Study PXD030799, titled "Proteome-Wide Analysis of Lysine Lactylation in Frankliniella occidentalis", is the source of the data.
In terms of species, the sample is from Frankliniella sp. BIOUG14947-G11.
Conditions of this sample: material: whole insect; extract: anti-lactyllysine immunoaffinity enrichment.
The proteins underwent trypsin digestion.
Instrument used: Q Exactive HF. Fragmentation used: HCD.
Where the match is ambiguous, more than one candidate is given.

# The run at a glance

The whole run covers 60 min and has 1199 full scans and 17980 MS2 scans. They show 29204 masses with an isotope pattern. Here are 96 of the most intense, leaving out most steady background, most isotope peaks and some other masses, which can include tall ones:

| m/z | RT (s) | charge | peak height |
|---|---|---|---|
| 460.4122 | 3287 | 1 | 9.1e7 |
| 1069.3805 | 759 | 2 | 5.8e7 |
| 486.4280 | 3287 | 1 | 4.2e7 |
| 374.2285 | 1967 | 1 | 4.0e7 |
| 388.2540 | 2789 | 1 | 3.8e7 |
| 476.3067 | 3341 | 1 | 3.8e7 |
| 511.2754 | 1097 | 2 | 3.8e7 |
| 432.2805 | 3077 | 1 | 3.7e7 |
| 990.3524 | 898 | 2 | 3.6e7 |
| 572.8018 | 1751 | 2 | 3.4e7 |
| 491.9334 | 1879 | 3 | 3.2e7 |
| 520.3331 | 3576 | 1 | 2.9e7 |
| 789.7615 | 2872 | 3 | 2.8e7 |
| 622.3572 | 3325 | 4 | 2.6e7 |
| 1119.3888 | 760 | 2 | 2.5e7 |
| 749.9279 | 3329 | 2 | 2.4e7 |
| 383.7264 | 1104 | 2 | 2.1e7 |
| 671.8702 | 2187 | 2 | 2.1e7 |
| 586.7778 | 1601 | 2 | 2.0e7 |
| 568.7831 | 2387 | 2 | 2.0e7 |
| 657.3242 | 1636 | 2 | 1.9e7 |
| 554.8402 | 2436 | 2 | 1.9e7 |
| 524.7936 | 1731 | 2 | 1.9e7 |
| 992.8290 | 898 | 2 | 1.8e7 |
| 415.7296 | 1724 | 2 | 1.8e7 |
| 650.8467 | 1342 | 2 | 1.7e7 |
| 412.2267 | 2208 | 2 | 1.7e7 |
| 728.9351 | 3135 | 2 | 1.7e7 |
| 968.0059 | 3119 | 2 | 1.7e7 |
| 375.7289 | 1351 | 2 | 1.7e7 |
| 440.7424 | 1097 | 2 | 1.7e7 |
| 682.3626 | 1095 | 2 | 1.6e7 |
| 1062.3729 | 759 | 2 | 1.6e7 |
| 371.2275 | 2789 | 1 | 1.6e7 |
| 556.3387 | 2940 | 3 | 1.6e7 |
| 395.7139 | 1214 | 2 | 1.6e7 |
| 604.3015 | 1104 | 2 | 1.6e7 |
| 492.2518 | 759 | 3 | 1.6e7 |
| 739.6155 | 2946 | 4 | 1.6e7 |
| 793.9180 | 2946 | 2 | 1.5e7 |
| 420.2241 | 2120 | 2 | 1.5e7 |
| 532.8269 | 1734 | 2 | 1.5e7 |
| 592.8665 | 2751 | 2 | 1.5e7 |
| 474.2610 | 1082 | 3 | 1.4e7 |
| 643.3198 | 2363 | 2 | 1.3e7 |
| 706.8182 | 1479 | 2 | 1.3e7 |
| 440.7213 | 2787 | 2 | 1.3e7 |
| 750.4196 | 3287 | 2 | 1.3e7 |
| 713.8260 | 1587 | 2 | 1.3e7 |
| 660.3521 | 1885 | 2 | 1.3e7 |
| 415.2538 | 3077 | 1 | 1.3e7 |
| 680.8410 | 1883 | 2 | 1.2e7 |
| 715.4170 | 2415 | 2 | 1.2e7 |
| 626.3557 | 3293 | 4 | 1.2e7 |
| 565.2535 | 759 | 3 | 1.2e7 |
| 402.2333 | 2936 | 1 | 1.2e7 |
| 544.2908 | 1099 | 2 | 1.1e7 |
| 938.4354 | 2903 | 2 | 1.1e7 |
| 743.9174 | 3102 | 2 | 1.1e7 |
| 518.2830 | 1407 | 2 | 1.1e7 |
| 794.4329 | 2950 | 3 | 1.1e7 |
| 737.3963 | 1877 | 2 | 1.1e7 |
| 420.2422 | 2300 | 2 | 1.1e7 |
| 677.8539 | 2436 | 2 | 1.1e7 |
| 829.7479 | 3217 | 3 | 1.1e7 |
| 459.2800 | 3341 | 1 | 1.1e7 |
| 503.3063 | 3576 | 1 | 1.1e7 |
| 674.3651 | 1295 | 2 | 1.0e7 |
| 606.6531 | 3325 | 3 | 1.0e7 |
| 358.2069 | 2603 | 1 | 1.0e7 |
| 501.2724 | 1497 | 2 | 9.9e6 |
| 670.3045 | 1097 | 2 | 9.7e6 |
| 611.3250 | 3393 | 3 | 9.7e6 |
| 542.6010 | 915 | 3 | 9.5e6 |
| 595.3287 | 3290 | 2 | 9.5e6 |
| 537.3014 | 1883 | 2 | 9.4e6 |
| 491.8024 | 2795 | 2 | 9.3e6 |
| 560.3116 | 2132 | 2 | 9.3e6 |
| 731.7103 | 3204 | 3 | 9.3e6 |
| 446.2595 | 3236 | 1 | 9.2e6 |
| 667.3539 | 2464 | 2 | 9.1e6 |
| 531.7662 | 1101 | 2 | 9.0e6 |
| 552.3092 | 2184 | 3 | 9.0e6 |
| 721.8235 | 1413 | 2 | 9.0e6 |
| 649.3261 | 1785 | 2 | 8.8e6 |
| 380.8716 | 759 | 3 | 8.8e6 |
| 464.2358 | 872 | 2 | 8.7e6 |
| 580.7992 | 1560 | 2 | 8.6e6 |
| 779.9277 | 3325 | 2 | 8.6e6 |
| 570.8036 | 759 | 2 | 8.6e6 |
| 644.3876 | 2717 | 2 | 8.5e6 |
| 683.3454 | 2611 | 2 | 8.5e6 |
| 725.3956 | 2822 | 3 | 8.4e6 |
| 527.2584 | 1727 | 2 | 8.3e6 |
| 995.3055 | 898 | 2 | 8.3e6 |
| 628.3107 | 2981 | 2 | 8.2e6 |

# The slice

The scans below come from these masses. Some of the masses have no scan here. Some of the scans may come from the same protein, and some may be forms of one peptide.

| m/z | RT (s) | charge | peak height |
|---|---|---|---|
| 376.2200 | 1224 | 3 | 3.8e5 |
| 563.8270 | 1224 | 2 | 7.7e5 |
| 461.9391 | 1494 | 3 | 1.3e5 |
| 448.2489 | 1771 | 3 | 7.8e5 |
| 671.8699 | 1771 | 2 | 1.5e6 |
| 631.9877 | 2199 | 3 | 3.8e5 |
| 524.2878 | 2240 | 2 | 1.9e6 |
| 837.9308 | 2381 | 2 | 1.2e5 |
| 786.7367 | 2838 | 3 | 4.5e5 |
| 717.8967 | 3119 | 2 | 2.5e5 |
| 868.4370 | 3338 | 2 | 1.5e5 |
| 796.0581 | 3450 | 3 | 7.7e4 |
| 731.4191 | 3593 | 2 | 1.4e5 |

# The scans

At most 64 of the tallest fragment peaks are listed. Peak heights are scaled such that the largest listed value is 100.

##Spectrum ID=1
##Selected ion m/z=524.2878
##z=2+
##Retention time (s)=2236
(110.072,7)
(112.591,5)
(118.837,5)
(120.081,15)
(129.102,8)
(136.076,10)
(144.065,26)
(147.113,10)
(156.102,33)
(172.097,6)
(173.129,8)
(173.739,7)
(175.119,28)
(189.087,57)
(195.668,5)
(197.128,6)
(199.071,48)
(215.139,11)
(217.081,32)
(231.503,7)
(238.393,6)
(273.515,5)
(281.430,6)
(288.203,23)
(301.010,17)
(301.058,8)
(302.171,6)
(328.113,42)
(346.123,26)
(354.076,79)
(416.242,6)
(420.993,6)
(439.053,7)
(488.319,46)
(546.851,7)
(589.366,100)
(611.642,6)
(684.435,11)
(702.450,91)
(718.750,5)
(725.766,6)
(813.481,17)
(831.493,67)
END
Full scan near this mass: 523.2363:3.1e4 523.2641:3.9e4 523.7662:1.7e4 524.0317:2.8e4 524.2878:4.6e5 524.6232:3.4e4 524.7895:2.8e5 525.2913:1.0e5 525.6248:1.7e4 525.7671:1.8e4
Rank 1: DTELTK[Lactyl]LR
Estimated confidence: 0.75
From: Paramyosin (LOC113214604, A0A9C6XB10, Frankliniella occidentalis), if the peptide is right
Ions assigned:
- 175.119: y1
- 189.087: a2
- 197.128: internal LT-H2O
- 199.071: b2-H2O
- 215.139: internal LT
- 217.081: b2
- 288.203: y2
- 302.171: internal TK[Lactyl]
- 328.113: b3-H2O
- 346.123: b3
- 488.319: y3
- 589.366: y4
- 684.435: y5-H2O
- 702.450: y5
- 813.481: y6-H2O
- 831.493: y6

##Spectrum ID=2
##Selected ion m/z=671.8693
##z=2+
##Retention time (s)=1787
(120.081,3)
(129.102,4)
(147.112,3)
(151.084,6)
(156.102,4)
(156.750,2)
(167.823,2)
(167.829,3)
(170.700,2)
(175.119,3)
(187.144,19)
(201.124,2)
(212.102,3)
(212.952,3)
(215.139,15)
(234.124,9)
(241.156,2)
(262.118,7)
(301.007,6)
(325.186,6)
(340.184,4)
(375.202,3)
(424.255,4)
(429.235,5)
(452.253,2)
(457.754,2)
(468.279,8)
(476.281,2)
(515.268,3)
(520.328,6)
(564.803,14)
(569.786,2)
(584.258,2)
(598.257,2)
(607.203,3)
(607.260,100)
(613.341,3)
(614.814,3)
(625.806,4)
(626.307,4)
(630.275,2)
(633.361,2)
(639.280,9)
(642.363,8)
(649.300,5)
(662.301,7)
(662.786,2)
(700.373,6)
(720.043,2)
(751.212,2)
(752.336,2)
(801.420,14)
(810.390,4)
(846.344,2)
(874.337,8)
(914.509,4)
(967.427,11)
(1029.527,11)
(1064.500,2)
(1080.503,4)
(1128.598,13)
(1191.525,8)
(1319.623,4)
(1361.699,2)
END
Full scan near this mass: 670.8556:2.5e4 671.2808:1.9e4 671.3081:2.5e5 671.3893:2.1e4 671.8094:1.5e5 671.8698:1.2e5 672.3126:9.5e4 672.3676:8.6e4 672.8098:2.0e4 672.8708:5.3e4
Rank 1: TIVDITSHK[Lactyl]TR
Estimated confidence: 0.85
From: Paramyosin (LOC113214604, A0A9C6XB10, Frankliniella occidentalis)
Ions assigned:
- 175.119: y1
- 187.144: a2
- 215.139: b2
- 429.235: b4
- 457.754: y7 2+
- 476.281: y3
- 515.268: y8 2+
- 564.803: y9 2+
- 613.341: y4
- 700.373: y5
- 801.420: y6
- 914.509: y7
- 1029.527: y8
- 1128.598: y9

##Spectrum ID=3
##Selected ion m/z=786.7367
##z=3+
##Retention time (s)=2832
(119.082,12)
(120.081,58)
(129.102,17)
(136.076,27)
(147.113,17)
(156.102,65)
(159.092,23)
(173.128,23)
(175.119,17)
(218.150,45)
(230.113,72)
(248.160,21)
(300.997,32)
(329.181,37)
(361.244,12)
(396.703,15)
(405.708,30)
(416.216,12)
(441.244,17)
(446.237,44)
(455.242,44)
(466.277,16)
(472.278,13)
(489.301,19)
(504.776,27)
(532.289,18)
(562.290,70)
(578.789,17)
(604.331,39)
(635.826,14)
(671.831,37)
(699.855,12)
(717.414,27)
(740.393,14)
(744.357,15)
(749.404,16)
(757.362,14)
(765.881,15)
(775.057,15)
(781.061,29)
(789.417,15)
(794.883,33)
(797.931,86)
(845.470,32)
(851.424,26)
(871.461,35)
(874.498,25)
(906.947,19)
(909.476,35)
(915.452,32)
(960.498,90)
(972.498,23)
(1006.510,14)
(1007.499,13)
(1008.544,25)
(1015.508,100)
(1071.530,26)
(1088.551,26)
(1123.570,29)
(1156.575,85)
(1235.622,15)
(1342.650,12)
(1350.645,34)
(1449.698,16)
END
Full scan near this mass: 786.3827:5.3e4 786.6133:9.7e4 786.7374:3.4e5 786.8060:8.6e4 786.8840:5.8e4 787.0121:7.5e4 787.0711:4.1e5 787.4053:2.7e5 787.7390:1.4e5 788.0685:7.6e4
Rank 1: KK[Lactyl]HQESVVDFQDQIDQLTK
Estimated confidence: 0.55
Also possible: K[Lactyl]KHQESVVDFQDQIDQLTK (0.35)
The doubt is over which residue is modified.
From: Paramyosin (LOC113214604, A0A9C6XB10, Frankliniella occidentalis)
Ions assigned under the best match:
- 120.081: Imm-F
- 129.102: y1-H2O
- 147.113: y1
- 248.160: y2
- 361.244: y3
- 396.703: b6-H2O 2+
- 405.708: b6 2+
- 446.237: b7-H2O 2+
- 455.242: b7 2+
- 466.277: b3
- 472.278: y4-NH3
- 489.301: y4
- 504.776: b8 2+
- 562.290: b9 2+
- 604.331: y5
- 635.826: b10 2+
- 699.855: b11 2+
- 717.414: y6
- 757.362: b12 2+
- 781.061: precursor-NH3 3+
- 845.470: y7
- 909.476: b7
- 960.498: y8
- 1008.544: b8
- 1071.530: y9-NH3
- 1088.551: y9
- 1123.570: b9
- 1235.622: y10
- 1350.645: y11

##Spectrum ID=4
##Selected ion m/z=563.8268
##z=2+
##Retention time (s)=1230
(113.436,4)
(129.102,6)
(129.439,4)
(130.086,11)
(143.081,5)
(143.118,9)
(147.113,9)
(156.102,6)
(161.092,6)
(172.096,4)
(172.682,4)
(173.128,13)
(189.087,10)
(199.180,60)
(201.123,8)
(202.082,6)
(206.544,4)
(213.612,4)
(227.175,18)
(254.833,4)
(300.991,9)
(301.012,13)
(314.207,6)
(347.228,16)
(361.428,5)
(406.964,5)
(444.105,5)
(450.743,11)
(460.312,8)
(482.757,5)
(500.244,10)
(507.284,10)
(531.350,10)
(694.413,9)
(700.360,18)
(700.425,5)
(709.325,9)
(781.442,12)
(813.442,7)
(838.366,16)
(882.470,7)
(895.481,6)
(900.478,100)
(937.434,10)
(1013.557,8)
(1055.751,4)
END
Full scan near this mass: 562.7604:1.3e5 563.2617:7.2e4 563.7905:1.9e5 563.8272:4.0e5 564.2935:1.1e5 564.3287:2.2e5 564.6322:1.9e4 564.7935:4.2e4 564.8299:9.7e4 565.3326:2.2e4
Rank 1: IISIK[Lactyl]HSEK
Estimated confidence: 0.90
From: Paramyosin (LOC113214604, A0A9C6XB10, Frankliniella occidentalis)
Ions assigned:
- 129.102: y1-H2O
- 130.086: y1-NH3
- 147.113: y1
- 173.128: internal IS-CO
- 199.180: a2
- 201.123: internal IS
- 227.175: b2
- 314.207: b3
- 450.743: y7 2+
- 500.244: y4
- 507.284: y8 2+
- 700.360: y5
- 813.442: y6
- 882.470: y7-H2O
- 900.478: y7
- 1013.557: y8

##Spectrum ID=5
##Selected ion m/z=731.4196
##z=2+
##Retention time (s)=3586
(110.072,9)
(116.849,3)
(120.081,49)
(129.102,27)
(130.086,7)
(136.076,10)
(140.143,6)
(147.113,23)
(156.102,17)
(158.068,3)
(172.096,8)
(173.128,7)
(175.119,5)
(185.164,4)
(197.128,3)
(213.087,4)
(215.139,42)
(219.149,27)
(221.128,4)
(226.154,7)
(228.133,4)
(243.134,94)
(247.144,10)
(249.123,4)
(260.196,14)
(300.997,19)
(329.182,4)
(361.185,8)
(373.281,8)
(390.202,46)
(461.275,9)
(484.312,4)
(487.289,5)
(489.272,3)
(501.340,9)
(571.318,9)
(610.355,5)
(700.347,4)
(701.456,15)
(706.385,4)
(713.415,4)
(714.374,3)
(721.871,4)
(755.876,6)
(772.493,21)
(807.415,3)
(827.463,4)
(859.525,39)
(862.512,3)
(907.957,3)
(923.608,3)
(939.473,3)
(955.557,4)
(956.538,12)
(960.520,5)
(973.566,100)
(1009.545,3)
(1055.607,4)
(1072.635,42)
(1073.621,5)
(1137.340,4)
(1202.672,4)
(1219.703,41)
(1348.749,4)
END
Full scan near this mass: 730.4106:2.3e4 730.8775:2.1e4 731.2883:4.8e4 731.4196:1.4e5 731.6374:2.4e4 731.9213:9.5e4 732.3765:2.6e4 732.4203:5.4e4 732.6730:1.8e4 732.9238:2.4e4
Rank 1: LEFVNSAK[Lactyl]QLLK
Estimated confidence: 0.90
From: Chitinase-like protein Idgf4 (LOC113205255, A0A9C6U7Z1, Frankliniella occidentalis)
Ions assigned:
- 120.081: Imm-F
- 129.102: y1-H2O
- 130.086: y1-NH3
- 147.113: y1
- 215.139: a2
- 219.149: internal FV-CO
- 243.134: b2
- 247.144: internal FV
- 260.196: y2
- 329.182: internal K[Lactyl]Q
- 361.185: internal FVN
- 373.281: y3
- 390.202: b3
- 461.275: a4
- 484.312: y4-NH3
- 487.289: y8 2+
- 489.272: b4
- 501.340: y4
- 610.355: y10 2+
- 701.456: y5
- 772.493: y6
- 859.525: y7
- 955.557: y8-H2O
- 956.538: y8-NH3
- 973.566: y8
- 1055.607: y9-NH3
- 1072.635: y9
- 1202.672: y10-NH3
- 1219.703: y10
- 1348.749: y11

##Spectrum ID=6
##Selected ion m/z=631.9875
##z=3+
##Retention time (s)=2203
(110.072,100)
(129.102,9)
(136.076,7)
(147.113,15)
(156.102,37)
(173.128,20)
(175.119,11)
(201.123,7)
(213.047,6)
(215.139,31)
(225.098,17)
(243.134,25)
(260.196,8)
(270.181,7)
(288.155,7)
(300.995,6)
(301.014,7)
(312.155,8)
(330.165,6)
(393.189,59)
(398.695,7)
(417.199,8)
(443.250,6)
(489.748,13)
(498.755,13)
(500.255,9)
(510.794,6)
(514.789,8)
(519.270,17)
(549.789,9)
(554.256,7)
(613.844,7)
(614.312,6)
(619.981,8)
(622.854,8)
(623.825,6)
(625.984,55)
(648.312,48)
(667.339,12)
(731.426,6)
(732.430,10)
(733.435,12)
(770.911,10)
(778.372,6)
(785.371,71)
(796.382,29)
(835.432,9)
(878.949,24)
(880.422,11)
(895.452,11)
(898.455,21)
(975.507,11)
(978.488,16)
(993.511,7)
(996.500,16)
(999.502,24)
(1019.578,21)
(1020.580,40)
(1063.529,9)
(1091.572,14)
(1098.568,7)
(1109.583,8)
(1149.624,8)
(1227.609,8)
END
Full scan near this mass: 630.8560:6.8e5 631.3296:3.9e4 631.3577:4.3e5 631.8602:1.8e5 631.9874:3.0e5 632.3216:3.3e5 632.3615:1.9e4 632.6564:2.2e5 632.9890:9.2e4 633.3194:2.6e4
Rank 1: HSEK[Lactyl]LEVTIHEMNVR
Estimated confidence: 0.90
From: Paramyosin (LOC113214604, A0A9C6XB10, Frankliniella occidentalis)
Ions assigned:
- 110.072: Imm-H
- 173.128: internal VT-CO
- 175.119: y1
- 201.123: internal VT
- 215.139: internal TI
- 225.098: b2
- 243.134: internal LE
- 312.155: internal EK[Lactyl]-H2O
- 330.165: internal EK[Lactyl]
- 393.189: y6 2+
- 398.695: b6 2+
- 417.199: internal SEK[Lactyl]
- 443.250: internal EK[Lactyl]L
- 489.748: b8-H2O 2+
- 498.755: b8 2+
- 500.255: y8 2+
- 519.270: y4
- 549.789: y9 2+
- 554.256: b4
- 614.312: y10 2+
- 623.825: b10 2+
- 625.984: precursor-H2O 3+
- 648.312: y5
- 667.339: b5
- 770.911: y12 2+
- 778.372: b6-H2O
- 785.371: y6
- 796.382: b6
- 835.432: y13 2+
- 878.949: y14 2+
- 895.452: b7
- 898.455: y7
- 978.488: b8-H2O
- 996.500: b8
- 999.502: y8
- 1091.572: b9-H2O
- 1098.568: y9
- 1109.583: b9
- 1227.609: y10

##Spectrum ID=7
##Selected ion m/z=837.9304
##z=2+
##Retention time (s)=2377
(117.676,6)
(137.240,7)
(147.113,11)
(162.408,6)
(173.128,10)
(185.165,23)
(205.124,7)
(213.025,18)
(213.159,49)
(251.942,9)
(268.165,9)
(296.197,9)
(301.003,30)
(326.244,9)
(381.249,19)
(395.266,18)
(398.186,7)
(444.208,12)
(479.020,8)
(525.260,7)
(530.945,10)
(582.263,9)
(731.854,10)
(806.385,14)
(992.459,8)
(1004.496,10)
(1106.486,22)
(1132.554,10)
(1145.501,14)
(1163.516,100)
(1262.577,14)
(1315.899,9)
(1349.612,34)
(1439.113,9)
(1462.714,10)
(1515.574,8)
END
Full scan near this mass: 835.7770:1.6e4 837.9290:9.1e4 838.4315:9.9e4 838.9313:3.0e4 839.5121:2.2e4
Rank 1: VLLSVGGGADSAGEK[Lactyl]DK
Estimated confidence: 0.65
From: Chitinase-like protein Idgf4 (LOC113205255, A0A9C6U7Z1, Frankliniella occidentalis), if the peptide is right
Ions assigned:
- 147.113: y1
- 185.165: a2
- 213.159: b2
- 326.244: b3
- 395.266: b4-H2O
- 582.263: y12 2+
- 731.854: y15 2+
- 806.385: y7
- 992.459: y9
- 1106.486: y11
- 1145.501: y12-H2O
- 1163.516: y12
- 1262.577: y13
- 1349.612: y14
- 1462.714: y15

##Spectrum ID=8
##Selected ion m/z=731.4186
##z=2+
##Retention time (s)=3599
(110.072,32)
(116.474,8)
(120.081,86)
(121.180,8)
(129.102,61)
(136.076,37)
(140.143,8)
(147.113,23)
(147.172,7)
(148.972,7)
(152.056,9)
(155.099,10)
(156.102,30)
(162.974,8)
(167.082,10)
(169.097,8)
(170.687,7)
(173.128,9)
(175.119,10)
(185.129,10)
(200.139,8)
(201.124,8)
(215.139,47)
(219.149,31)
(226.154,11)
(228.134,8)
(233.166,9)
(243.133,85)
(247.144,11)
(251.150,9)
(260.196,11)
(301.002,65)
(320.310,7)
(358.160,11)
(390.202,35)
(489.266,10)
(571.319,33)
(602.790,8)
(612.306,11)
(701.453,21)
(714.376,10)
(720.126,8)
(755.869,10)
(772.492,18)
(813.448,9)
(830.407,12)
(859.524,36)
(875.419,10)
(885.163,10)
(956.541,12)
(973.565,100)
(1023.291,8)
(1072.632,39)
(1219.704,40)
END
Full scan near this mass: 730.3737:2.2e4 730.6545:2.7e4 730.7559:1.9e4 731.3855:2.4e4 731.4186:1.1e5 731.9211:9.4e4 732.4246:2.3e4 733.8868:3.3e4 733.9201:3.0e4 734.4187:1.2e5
The same precursor as scan 5 and at about the same time. Recurring here: that scan's y1, y2, y5, y6, y7, y8, y9 and y10.
Rank 1: LEFVNSAK[Lactyl]QLLK
Estimated confidence: 0.90
From: Chitinase-like protein Idgf4 (LOC113205255, A0A9C6U7Z1, Frankliniella occidentalis)
Ions assigned:
- 120.081: Imm-F
- 129.102: y1-H2O
- 147.113: y1
- 215.139: a2
- 219.149: internal FV-CO
- 243.133: b2
- 247.144: internal FV
- 260.196: y2
- 390.202: b3
- 489.266: b4
- 701.453: y5
- 772.492: y6
- 859.524: y7
- 956.541: y8-NH3
- 973.565: y8
- 1072.632: y9
- 1219.704: y10

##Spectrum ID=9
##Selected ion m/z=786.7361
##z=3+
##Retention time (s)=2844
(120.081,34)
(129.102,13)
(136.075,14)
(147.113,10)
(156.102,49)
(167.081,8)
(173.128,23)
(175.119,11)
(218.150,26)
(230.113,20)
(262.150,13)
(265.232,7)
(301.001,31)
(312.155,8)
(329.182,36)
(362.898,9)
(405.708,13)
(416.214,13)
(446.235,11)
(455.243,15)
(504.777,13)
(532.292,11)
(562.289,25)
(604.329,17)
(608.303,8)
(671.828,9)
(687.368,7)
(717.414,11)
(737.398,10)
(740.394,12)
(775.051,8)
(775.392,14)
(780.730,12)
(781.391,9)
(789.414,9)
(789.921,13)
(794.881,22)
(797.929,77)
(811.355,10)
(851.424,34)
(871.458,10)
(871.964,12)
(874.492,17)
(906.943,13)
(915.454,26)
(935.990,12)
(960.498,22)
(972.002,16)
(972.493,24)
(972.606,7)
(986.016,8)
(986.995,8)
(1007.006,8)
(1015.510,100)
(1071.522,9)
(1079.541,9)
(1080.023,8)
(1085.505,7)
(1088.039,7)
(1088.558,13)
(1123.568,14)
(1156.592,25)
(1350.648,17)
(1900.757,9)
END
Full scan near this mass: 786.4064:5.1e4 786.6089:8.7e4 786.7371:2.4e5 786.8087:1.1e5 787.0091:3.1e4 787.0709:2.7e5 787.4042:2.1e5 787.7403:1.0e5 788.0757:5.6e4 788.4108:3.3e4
Rank 1: K[Lactyl]KHQESVVDFQDQIDQLTK
Estimated confidence: 0.85
Also possible: KK[Lactyl]HQESVVDFQDQIDQLTK (0.05)
The doubt is over which residue is modified.
From: Paramyosin (LOC113214604, A0A9C6XB10, Frankliniella occidentalis)
Ions assigned under the best match:
- 120.081: Imm-F
- 129.102: y1-H2O
- 147.113: y1
- 173.128: a1
- 405.708: b6 2+
- 446.235: b7-H2O 2+
- 455.243: b7 2+
- 504.777: b8 2+
- 562.289: b9 2+
- 604.329: y5
- 717.414: y6
- 780.730: precursor-H2O 3+
- 960.498: y8
- 1071.522: y9-NH3
- 1079.541: y18 2+
- 1088.558: y9
- 1123.568: b9
- 1350.648: y11

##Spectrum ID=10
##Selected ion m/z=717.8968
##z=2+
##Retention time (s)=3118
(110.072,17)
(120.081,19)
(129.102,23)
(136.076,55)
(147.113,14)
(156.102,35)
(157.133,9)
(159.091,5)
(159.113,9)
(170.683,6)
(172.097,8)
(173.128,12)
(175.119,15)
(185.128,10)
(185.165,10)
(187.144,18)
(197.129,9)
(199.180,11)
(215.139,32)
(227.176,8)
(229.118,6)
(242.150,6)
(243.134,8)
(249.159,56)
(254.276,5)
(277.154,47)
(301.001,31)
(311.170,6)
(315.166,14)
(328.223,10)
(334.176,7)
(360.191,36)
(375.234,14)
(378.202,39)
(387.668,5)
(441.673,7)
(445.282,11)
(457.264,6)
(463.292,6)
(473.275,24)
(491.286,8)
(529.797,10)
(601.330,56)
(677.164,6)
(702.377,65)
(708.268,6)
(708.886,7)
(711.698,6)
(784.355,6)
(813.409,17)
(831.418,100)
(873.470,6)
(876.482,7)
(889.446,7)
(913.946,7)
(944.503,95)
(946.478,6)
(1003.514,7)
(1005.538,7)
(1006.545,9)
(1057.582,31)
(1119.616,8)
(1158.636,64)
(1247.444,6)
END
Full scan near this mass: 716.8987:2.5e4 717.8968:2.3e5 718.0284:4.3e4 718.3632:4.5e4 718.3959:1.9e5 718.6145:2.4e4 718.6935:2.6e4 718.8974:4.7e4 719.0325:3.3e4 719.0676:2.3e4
Rank 1: YLTLLETPEK[Lactyl]R
Estimated confidence: 0.90
From: Chitinase-like protein Idgf4 (LOC113205255, A0A9C6U7Z1, Frankliniella occidentalis)
Ions assigned:
- 136.076: Imm-Y
- 175.119: y1
- 187.144: internal LT-CO
- 197.129: internal LT-H2O
- 199.180: internal LL-CO
- 215.139: internal LT
- 227.176: internal LL
- 243.134: internal LE
- 249.159: a2
- 277.154: b2
- 328.223: internal LTL
- 360.191: b3-H2O
- 375.234: y2
- 378.202: b3
- 457.264: internal TLLE
- 463.292: a4
- 473.275: b4-H2O
- 491.286: b4
- 601.330: y4
- 702.377: y5
- 708.886: precursor-H2O 2+
- 813.409: y6-H2O
- 831.418: y6
- 944.503: y7
- 1057.582: y8
- 1158.636: y9

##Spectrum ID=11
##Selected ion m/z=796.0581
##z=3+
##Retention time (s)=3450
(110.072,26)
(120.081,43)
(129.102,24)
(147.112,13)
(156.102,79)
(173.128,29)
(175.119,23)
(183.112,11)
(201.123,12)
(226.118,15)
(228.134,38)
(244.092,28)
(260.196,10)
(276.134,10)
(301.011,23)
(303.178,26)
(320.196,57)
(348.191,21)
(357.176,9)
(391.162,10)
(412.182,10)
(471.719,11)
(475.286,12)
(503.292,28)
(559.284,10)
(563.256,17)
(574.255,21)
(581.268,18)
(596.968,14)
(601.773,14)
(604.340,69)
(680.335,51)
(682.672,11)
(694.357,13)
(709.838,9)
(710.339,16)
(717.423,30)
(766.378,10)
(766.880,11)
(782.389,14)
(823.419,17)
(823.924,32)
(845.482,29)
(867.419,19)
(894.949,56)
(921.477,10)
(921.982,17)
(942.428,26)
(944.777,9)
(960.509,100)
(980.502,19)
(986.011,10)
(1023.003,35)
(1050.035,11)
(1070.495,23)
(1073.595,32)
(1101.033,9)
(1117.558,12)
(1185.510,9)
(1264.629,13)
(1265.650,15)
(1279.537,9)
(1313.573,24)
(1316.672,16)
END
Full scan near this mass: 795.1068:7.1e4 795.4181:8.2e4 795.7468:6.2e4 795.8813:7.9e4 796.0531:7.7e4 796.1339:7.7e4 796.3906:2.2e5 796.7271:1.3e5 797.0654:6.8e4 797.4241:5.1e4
Rank 1: HQESVVDFQDQIDQLTK[Lactyl]QR
Estimated confidence: 0.90
From: Paramyosin (LOC113214604, A0A9C6XB10, Frankliniella occidentalis)
Ions assigned:
- 110.072: Imm-H
- 120.081: Imm-F
- 175.119: y1
- 244.092: internal QD
- 276.134: internal FQ
- 303.178: y2
- 357.176: internal DQI
- 391.162: internal DFQ
- 471.719: b8 2+
- 503.292: y3
- 563.256: b5-H2O
- 581.268: b5
- 604.340: y4
- 680.335: b6
- 717.423: y5
- 845.482: y6
- 894.949: y14-NH3 2+
- 942.428: b8
- 960.509: y7
- 1070.495: b9
- 1073.595: y8
- 1185.510: b10
- 1313.573: b11
- 1316.672: y10

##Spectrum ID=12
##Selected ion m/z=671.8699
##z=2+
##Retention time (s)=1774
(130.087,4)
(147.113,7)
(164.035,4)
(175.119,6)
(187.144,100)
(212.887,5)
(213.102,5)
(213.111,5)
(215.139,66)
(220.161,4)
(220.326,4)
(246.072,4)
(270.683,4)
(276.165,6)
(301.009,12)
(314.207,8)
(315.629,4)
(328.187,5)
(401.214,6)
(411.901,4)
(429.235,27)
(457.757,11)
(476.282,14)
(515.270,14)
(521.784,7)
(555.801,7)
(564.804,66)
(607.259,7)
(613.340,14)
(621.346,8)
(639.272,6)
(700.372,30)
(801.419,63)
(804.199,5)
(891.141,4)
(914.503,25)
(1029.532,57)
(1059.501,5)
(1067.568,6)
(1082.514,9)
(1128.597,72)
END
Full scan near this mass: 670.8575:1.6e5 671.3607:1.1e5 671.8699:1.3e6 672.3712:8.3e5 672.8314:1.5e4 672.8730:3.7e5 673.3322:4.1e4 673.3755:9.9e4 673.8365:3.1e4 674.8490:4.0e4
The same precursor as scan 2 and at about the same time. The peaks in common include that scan's y5, y6, y7, y7 2+, y8, y8 2+, y9 and y9 2+.
Rank 1: TIVDITSHK[Lactyl]TR
Estimated confidence: 0.90
From: Paramyosin (LOC113214604, A0A9C6XB10, Frankliniella occidentalis)
Ions assigned:
- 175.119: y1
- 187.144: a2
- 215.139: b2
- 276.165: y2
- 314.207: b3
- 328.187: internal IVD
- 401.214: y6 2+
- 429.235: b4
- 457.757: y7 2+
- 476.282: y3
- 515.270: y8 2+
- 555.801: y9-H2O 2+
- 564.804: y9 2+
- 613.340: y4
- 621.346: y10 2+
- 700.372: y5
- 801.419: y6
- 914.503: y7
- 1029.532: y8
- 1067.568: b9
- 1128.597: y9

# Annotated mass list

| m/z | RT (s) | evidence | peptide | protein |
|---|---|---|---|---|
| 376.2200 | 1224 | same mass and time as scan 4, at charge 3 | IISIK[Lactyl]HSEK | Paramyosin (A0A9C6XB10) |
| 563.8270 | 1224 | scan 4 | IISIK[Lactyl]HSEK | Paramyosin (A0A9C6XB10) |
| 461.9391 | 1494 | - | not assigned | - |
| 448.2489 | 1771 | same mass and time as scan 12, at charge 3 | TIVDITSHK[Lactyl]TR | Paramyosin (A0A9C6XB10) |
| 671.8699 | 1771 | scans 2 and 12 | TIVDITSHK[Lactyl]TR | Paramyosin (A0A9C6XB10) |
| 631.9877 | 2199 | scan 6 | HSEK[Lactyl]LEVTIHEMNVR | Paramyosin (A0A9C6XB10) |
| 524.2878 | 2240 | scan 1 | DTELTK[Lactyl]LR (uncertain) | Paramyosin (A0A9C6XB10), if the peptide is right |
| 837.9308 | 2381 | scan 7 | VLLSVGGGADSAGEK[Lactyl]DK (uncertain) | Chitinase-like protein Idgf4 (A0A9C6U7Z1), if the peptide is right |
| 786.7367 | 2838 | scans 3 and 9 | K[Lactyl]KHQESVVDFQDQIDQLTK (site uncertain) | Paramyosin (A0A9C6XB10) |
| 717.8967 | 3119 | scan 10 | YLTLLETPEK[Lactyl]R | Chitinase-like protein Idgf4 (A0A9C6U7Z1) |
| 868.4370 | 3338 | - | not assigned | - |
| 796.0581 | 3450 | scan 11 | HQESVVDFQDQIDQLTK[Lactyl]QR | Paramyosin (A0A9C6XB10) |
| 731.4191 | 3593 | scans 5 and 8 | LEFVNSAK[Lactyl]QLLK | Chitinase-like protein Idgf4 (A0A9C6U7Z1) |

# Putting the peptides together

- Scans 2, 3, 4, 6, 9, 11 and 12: 5 peptides of Paramyosin (LOC113214604, A0A9C6XB10, Frankliniella occidentalis). These scans cover residues 91-111, 140-159 and 166-176 of its 484 residues. Scan 1 may belong here too.
- Scans 5, 8 and 10: 2 peptides of Chitinase-like protein Idgf4 (LOC113205255, A0A9C6U7Z1, Frankliniella occidentalis). These scans cover residues 117-139 of its 433 residues. Scan 7 may belong here too.